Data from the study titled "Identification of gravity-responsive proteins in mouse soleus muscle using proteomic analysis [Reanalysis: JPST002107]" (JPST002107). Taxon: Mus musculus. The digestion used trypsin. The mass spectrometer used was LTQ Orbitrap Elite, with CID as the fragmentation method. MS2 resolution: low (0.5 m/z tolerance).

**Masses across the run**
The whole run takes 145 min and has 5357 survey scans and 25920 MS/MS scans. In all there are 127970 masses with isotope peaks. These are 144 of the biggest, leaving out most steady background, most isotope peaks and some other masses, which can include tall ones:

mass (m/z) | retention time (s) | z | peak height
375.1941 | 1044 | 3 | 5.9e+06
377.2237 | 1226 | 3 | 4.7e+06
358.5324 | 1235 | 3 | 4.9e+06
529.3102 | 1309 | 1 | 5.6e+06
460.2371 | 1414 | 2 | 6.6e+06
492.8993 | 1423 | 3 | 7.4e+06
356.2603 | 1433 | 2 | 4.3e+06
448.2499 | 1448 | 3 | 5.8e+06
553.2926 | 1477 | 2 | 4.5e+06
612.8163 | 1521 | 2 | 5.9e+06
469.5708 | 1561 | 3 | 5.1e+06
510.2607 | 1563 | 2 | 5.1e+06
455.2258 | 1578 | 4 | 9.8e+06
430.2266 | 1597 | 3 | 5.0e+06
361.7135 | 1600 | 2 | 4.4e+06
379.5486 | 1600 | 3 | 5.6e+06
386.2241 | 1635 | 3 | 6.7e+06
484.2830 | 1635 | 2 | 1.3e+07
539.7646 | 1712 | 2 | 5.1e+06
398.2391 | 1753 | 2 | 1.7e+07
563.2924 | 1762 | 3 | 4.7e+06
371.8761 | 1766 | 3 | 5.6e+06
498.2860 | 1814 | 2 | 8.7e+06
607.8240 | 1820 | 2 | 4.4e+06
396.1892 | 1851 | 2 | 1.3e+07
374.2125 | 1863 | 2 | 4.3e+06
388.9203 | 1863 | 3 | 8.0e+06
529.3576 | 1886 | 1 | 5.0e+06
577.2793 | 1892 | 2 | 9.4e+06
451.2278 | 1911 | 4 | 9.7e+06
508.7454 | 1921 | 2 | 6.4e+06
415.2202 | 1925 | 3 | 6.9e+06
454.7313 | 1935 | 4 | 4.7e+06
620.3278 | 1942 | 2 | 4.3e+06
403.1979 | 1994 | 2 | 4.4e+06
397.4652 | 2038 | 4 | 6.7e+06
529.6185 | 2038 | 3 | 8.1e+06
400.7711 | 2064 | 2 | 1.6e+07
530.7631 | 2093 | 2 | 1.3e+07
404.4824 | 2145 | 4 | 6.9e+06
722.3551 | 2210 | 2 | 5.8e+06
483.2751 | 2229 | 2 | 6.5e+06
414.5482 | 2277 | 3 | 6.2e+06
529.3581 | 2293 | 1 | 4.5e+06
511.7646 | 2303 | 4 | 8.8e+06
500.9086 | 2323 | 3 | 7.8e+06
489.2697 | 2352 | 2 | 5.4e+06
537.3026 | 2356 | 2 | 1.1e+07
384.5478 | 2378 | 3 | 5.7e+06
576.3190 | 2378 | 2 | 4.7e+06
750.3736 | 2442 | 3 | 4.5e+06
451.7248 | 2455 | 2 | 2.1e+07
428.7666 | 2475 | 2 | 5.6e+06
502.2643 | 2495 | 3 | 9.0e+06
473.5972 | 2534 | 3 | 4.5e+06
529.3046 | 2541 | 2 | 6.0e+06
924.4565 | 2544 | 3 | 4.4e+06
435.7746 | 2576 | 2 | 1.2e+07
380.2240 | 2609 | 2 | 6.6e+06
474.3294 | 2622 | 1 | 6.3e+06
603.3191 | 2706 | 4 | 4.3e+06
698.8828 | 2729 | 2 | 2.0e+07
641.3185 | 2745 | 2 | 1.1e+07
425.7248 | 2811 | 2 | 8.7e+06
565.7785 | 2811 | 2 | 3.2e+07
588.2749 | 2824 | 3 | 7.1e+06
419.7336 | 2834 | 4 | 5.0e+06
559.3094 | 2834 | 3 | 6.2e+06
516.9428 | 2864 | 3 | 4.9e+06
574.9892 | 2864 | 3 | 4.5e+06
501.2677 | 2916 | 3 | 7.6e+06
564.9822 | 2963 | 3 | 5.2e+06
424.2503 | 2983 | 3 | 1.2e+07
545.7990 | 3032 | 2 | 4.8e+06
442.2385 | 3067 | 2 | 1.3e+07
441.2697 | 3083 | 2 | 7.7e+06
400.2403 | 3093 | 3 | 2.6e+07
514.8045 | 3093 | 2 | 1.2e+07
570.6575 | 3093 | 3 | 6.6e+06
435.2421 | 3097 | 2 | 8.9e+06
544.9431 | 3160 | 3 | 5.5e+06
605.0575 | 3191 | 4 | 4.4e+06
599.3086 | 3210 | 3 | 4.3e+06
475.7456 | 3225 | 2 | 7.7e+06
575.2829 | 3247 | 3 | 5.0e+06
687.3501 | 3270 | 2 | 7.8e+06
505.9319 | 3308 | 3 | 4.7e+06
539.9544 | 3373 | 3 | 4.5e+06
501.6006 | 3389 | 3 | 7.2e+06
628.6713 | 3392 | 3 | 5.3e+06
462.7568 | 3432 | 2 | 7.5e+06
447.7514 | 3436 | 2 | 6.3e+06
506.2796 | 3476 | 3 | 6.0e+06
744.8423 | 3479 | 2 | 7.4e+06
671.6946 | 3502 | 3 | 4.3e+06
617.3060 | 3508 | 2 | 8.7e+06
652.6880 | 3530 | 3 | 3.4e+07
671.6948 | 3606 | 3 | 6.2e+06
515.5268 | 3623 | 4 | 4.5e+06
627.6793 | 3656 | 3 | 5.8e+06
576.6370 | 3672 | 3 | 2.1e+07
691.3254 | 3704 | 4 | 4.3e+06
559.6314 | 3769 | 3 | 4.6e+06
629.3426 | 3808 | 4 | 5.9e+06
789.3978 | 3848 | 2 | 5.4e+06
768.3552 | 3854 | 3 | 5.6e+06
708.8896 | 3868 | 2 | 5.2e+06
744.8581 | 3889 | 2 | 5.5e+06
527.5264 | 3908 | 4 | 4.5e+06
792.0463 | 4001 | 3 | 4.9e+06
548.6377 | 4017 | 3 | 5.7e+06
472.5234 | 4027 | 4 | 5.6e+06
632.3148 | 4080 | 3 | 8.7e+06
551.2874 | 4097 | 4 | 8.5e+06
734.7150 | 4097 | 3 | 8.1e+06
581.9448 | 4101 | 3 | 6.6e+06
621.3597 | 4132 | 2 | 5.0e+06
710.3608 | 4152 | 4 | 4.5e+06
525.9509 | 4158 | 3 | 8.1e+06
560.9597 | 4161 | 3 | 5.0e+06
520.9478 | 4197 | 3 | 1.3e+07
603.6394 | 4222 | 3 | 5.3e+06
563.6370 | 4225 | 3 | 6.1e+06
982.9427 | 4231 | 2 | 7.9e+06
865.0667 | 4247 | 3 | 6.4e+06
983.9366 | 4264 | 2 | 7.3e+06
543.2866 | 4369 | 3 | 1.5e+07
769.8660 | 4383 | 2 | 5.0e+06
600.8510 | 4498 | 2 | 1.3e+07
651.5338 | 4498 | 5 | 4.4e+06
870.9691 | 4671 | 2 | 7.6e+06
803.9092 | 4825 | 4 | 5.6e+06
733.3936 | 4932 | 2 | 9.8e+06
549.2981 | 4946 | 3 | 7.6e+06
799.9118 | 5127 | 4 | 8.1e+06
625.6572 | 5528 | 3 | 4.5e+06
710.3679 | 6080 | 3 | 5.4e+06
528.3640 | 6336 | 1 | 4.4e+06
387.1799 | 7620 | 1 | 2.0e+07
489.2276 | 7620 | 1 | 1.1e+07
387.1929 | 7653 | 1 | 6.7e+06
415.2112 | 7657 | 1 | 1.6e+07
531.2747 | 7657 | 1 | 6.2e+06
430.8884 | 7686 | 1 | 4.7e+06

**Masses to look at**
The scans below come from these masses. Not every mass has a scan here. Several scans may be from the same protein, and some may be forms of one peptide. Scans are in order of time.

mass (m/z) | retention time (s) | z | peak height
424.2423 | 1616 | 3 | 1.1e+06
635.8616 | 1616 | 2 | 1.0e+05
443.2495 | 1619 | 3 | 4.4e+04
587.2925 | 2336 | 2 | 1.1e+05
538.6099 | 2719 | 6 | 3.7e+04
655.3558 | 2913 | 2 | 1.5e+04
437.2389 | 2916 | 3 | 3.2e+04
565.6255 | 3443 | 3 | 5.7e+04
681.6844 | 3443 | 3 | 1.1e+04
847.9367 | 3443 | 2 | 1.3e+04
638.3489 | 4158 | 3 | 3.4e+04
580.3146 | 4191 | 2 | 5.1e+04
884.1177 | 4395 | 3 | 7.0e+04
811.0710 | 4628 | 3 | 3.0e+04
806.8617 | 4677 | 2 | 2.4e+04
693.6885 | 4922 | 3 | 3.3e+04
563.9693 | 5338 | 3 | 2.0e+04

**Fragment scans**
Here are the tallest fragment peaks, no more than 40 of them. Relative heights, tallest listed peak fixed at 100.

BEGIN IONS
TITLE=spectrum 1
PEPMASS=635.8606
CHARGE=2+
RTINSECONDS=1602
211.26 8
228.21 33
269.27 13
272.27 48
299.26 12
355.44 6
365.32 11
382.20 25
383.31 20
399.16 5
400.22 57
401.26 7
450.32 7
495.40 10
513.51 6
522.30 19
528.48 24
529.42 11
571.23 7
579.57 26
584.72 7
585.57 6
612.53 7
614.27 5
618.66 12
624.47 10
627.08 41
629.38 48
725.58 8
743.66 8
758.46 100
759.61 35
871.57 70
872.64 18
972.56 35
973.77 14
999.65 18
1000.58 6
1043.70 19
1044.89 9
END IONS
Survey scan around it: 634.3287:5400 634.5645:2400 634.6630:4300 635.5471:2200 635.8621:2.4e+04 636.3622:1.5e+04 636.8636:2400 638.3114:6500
Peptide: INATLETKQPR
Probability: 0.99
Other contenders: -
Peak identities: 758.46 -> y6 | 871.57 -> y7 | 400.22 -> y3 or b4 | 629.38 -> y5 | 272.27 -> y2 | 627.08 -> parent-18^2 | 759.61 -> y6 13C | 972.56 -> y8 | 228.21 -> b2 | 579.57 -> y10^2 | 382.20 -> b4-18 or y3-18 | 528.48 -> y4 | 522.30 -> y9^2 | 1043.70 -> y9 | 872.64 -> y7 13C | 999.65 -> b9 | 299.26 -> b3 | 529.42 -> y4 13C | 495.40 -> b5-18 | 624.47 -> b6-18 | 1044.89 -> y9 13C | 211.26 -> b2-17 | 725.58 -> b7-18 | 612.53 -> y5-17 | 1000.58 -> b9 13C

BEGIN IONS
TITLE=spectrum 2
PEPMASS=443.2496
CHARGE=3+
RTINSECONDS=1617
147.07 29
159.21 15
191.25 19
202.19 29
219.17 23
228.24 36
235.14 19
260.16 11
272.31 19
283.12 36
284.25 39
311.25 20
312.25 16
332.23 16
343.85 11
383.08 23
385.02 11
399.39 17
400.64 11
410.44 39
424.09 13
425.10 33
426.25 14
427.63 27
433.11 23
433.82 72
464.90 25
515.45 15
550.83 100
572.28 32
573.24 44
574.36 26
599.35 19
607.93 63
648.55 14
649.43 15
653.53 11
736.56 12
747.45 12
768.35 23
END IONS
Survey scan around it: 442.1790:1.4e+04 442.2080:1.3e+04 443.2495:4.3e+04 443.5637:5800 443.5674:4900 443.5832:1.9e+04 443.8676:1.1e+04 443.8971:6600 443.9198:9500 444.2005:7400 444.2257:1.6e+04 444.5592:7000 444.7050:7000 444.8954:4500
Relative to scan 1, the neutral mass is about 57.02 Da heavier. The peaks in common include that scan's b2 and y2. Moved by the same mass, divided by the ion's charge: that scan's y9^2 to 550.83, y10^2 to 607.93.
Peptide: INATLETK(cam)QPR
Probability: 0.70
Other contenders: INATLE(cam)TKQPR - 0.05
The doubt is over which residue is modified.
Peak identities, taking the likeliest candidate: 550.83 -> y9^2 | 607.93 -> y10^2 | 228.24 -> b2 | 464.90 -> y7^2 or b8^2 | 272.31 -> y2 | 515.45 -> y8^2 | 343.85 -> y5^2

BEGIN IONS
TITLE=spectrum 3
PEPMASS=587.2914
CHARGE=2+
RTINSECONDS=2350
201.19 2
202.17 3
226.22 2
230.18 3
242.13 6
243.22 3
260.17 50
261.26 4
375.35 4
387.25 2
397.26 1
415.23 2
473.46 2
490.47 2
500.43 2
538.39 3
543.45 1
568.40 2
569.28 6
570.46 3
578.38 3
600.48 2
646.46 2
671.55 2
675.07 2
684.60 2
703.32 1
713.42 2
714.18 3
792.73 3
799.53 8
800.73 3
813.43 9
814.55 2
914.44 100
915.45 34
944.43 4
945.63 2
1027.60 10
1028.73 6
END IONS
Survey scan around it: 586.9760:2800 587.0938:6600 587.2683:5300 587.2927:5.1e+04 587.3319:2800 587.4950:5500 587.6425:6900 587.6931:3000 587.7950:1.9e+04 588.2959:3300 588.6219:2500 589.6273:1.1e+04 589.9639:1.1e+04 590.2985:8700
Peptide: (pyro)-QSSEIRDDIK
Probability: 0.99
Other contenders: -
Peak identities: 914.44 -> b8 | 260.17 -> y2 | 915.45 -> b8 13C | 1027.60 -> b9 | 799.53 -> b7 | 1028.73 -> b9 13C | 375.35 -> y3 | 578.38 -> parent-18^2 | 684.60 -> b6 | 500.43 -> a5 | 415.23 -> b4 | 473.46 -> y4-17 | 646.46 -> y5 | 397.26 -> b4-18

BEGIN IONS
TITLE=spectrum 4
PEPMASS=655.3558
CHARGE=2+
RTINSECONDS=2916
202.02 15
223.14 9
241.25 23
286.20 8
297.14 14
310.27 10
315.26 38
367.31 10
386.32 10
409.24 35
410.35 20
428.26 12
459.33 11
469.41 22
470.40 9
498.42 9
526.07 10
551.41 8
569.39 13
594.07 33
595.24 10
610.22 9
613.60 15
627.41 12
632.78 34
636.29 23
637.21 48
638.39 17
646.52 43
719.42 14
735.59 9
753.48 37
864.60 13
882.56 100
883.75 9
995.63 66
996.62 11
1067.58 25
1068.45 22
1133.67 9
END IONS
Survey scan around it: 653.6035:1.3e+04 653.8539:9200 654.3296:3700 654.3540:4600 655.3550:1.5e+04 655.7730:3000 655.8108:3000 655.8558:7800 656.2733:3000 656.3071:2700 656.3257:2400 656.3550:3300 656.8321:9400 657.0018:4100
Peptide: NSLIESDLKYK
Probability: 0.99
Other contenders: -
Peak identities: 882.56 -> y7 | 995.63 -> y8 | 646.52 -> parent-18^2 | 315.26 -> b3 | 753.48 -> y6 | 202.02 -> b2 | 297.14 -> b3-18 | 864.60 -> y7-18 | 428.26 -> b4 | 627.41 -> b6-17 | 996.62 -> y8 13C | 310.27 -> y2 | 883.75 -> y7 13C | 498.42 -> y8^2 | 551.41 -> y4

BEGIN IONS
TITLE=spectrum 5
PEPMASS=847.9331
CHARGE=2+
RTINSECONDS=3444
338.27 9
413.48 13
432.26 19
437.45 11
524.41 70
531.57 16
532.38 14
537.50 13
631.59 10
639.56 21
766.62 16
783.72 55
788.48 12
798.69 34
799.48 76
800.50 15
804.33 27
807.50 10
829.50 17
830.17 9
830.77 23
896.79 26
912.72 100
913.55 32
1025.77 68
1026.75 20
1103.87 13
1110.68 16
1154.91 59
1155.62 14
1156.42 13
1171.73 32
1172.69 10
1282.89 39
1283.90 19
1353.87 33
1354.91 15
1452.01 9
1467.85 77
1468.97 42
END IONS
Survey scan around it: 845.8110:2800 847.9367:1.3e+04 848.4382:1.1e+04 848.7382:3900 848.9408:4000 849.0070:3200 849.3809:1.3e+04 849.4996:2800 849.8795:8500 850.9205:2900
Peptide: VKNAQEILC(cam)DSVYR
Probability: 0.99
Other contenders: -
Peak identities: 912.72 -> y7 | 1467.85 -> y12 | 799.48 -> y6 | 524.41 -> y4 | 1025.77 -> y8 | 1154.91 -> y9 | 783.72 -> b7 | 1468.97 -> y12 13C | 1282.89 -> y10 | 798.69 -> y13^2 | 1353.87 -> y11 | 913.55 -> y7 13C | 1171.73 -> b10 | 896.79 -> b8 | 639.56 -> y5 | 1026.75 -> y8 13C | 1283.90 -> y10 13C | 766.62 -> b7-17 | 800.50 -> y6 13C | 1354.91 -> y11 13C | 413.48 -> b4 | 437.45 -> y3 | 1172.69 -> b10 13C | 338.27 -> y2

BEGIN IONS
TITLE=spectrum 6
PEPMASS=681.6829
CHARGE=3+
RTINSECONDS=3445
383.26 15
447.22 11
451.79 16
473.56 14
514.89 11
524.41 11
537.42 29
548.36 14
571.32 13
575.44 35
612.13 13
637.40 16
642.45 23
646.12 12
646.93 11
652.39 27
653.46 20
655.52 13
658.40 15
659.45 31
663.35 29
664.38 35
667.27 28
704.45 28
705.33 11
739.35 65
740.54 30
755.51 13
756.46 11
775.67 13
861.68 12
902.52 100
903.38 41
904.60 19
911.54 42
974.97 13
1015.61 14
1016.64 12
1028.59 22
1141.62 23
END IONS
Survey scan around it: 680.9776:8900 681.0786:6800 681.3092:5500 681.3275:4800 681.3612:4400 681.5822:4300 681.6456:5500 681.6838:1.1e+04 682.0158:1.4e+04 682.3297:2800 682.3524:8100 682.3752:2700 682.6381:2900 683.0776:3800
Peptide: RNQENISSVLYSDSFRK
Probability: 0.90
Other contenders: -
Peak identities: 902.52 -> y7 | 739.35 -> y6 | 911.54 -> b8-18 | 903.38 -> y7 13C | 740.54 -> y6 13C | 537.42 -> y4 | 652.39 -> y5 | 1141.62 -> b10 | 642.45 -> b5 | 1028.59 -> b9 | 451.79 -> y7^2 | 1015.61 -> y8 | 755.51 -> b6 | 571.32 -> b10^2 | 514.89 -> b9^2

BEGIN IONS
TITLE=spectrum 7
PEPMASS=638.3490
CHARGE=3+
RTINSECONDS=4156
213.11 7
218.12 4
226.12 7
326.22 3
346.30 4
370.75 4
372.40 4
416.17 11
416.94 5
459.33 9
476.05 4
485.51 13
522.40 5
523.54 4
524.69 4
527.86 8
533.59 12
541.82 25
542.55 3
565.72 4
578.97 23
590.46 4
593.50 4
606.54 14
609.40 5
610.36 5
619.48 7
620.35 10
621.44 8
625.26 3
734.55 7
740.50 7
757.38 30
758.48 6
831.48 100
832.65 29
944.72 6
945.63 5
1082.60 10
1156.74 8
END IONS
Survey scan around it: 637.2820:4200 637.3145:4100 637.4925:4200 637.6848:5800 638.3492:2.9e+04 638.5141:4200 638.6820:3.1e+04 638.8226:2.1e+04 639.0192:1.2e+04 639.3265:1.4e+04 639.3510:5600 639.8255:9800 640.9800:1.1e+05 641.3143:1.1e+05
Peptide: HKYTLNPDLPQFLQAK
Probability: 0.99
Other contenders: -
Peak identities: 831.48 -> y7 | 757.38 -> b6 | 832.65 -> y7 13C | 541.82 -> b9^2 | 578.97 -> y10^2 | 606.54 -> y5 | 485.51 -> b8^2 | 416.17 -> y7^2 | 1082.60 -> b9 | 459.33 -> y4 | 1156.74 -> y10 | 740.50 -> b6-17 | 734.55 -> y6 | 944.72 -> y8 | 758.48 -> b6 13C | 346.30 -> y3 | 218.12 -> y2 | 590.46 -> b10^2

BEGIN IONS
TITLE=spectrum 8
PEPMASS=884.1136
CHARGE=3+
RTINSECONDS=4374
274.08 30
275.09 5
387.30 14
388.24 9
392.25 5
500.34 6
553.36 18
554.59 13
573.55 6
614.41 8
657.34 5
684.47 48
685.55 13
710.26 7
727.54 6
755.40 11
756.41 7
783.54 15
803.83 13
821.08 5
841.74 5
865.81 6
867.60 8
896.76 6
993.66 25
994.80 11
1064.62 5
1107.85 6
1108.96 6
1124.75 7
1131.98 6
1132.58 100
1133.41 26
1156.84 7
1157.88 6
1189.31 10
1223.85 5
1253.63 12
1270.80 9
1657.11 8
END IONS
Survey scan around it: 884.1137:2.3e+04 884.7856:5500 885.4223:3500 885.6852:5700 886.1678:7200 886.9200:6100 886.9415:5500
Peptide: C(cam)IIPN(deam)ETKSPGVMDNPLVMHQLR
Probability: 0.65
Other contenders: C(cam)IIPNETKSPGVMDNPLVMHQLR with an M+1 precursor - 0.05
Peak identities, taking the likeliest candidate: 1132.58 -> y20^2 | 684.47 -> y5 | 274.08 -> b2 | 993.66 -> y8 | 553.36 -> y4 | 783.54 -> y6 | 387.30 -> b3 | 803.83 -> y14^2 | 685.55 -> y5 13C | 994.80 -> y8 13C | 755.40 -> y13^2 | 1189.31 -> y21^2 | 896.76 -> y7 | 1107.85 -> y9 | 392.25 -> y6^2

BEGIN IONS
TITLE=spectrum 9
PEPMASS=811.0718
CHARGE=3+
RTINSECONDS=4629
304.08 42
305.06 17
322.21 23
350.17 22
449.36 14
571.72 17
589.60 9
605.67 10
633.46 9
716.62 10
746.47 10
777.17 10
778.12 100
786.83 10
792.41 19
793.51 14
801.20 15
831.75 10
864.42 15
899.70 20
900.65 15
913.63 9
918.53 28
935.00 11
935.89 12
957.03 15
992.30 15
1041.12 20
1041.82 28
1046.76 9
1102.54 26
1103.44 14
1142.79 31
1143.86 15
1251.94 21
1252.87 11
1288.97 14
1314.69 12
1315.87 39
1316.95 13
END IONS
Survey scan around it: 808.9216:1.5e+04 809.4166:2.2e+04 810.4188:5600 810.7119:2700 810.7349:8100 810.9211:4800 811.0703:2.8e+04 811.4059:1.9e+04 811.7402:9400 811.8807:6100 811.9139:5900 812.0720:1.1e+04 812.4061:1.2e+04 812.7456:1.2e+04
Peptide: KVYELQSENMYKSDLEWLR
Probability: 0.90
Other contenders: -
Peak identities: 918.53 -> y7 | 1102.54 -> y17^2 | 801.20 -> b13^2 | 716.62 -> y5 | 605.67 -> y9^2 | 633.46 -> b5 | 1046.76 -> y8

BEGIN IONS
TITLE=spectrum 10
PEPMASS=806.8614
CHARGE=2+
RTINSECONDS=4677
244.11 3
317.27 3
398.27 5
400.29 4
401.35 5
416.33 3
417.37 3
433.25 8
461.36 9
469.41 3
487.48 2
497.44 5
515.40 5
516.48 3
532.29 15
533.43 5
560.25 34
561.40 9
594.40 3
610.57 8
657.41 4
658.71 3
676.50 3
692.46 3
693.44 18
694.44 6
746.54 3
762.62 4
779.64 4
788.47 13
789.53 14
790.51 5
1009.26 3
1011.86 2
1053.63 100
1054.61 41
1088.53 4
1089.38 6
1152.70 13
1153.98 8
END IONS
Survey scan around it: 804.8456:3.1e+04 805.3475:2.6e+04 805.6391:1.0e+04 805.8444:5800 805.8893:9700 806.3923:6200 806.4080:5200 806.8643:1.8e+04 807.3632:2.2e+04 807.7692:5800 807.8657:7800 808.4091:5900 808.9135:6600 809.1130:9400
Peptide: GC(cam)GWVPFGSLEM(ox)EK
Probability: 0.60
Other contenders: -
Peak identities: 1053.63 -> y9 | 1054.61 -> y9 13C | 560.25 -> b5 | 532.29 -> a5 | 1152.70 -> y10 | 461.36 -> b4 | 561.40 -> b5 13C | 433.25 -> a4 | 657.41 -> b6

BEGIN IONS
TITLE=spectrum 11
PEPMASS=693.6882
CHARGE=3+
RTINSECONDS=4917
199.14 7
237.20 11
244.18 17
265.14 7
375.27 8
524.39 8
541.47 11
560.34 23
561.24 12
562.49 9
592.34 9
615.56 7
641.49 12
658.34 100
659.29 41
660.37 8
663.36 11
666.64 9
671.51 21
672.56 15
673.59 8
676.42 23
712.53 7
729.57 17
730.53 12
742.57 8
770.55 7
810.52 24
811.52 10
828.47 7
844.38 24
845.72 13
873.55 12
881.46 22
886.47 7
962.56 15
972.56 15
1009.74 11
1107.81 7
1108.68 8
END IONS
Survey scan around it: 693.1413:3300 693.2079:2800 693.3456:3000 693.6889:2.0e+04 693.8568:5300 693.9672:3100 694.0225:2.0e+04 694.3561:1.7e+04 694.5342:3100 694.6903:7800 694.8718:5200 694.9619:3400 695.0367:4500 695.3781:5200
Peptide: LLSNLFANYAGADAPADK(carb)GK
Probability: 0.40
Other contenders: -
Peak identities: 658.34 -> y6 | 659.29 -> y6 13C | 844.38 -> y8 | 671.51 -> b6-17 | 729.57 -> y7 | 972.56 -> y10 | 641.49 -> y6-17 | 873.55 -> b8 | 541.47 -> b5 | 375.27 -> y3 | 742.57 -> b7-17 | 524.39 -> b5-17 | 712.53 -> y7-17 | 199.14 -> a2 | 1107.81 -> b10

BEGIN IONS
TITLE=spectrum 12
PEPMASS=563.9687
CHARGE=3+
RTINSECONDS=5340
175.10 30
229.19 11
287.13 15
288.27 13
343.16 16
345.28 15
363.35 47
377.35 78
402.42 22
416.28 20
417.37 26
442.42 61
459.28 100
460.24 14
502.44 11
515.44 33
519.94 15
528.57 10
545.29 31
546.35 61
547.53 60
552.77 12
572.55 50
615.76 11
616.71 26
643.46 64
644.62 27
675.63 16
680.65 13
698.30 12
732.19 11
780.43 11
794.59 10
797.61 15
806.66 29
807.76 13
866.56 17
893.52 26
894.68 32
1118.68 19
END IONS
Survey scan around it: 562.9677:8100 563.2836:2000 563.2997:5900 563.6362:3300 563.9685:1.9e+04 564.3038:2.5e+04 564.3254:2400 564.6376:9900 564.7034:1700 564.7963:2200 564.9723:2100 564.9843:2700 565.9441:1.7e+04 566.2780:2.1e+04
Peptide: (carb)-GQNVQQVSYAIGALAK
Probability: 0.85
Other contenders: -
Peak identities: 459.28 -> y5 | 643.46 -> y7 | 442.42 -> b4 | 572.55 -> y6 | 515.44 -> b9-18^2 | 806.66 -> y8 | 644.62 -> y7 13C | 616.71 -> b11^2 or y12-17^2 | 893.52 -> y9 | 402.42 -> y4 | 1118.68 -> b10 | 866.56 -> b8-18 | 343.16 -> b3 | 287.13 -> y6^2 | 797.61 -> b7 | 460.24 -> y5 13C | 807.76 -> y8 13C | 680.65 -> b13^2 | 698.30 -> b6 | 780.43 -> b7-17 | 229.19 -> b2

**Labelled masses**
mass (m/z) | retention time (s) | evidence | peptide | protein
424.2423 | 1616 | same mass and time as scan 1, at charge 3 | INATLETKQPR | Myh7 (or a close relative)
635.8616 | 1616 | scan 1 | INATLETKQPR | Myh7 (or a close relative)
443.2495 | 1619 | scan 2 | INATLETK(cam)QPR (uncertain) | Myh7 (or a close relative), if the peptide is right
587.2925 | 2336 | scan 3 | (pyro)-QSSEIRDDIK | Neb
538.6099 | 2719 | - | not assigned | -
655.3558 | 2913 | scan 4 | NSLIESDLKYK | Neb
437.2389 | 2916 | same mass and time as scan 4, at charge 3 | NSLIESDLKYK | Neb
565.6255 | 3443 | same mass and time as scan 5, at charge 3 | VKNAQEILC(cam)DSVYR | Neb
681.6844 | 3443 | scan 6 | RNQENISSVLYSDSFRK | Neb
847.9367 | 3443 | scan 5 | VKNAQEILC(cam)DSVYR | Neb
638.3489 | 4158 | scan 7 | HKYTLNPDLPQFLQAK | Neb
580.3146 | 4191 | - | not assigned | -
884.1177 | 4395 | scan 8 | C(cam)IIPN(deam)ETKSPGVMDNPLVMHQLR (uncertain) | Myh7, if the peptide is right
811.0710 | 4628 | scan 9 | KVYELQSENMYKSDLEWLR | Neb
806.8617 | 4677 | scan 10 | GC(cam)GWVPFGSLEM(ox)EK (uncertain) | Neb, if the peptide is right
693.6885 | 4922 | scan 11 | LLSNLFANYAGADAPADK(carb)GK (only a guess) | Myh7, if the peptide is right
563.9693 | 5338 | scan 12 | (carb)-GQNVQQVSYAIGALAK | Myh7

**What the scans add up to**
- Scans 1 and 12: 2 peptides of Myosin-7 (Myh7, Q91Z83). These scans cover residues 414-429 and 443-453 of its 1935 residues. 1 of the peptides could also come from a close relative. Scans 2, 8 and 11 may belong here too.
- Scans 3, 4, 5, 6, 7 and 9: 6 peptides of Nebulin (Neb, A0A571BF46). These scans cover residues 1265-1280, 2397-2415, 4617-4630, 4894-4903, 6332-6342 and 7209-7225 of its 7488 residues. Scan 10 may belong here too.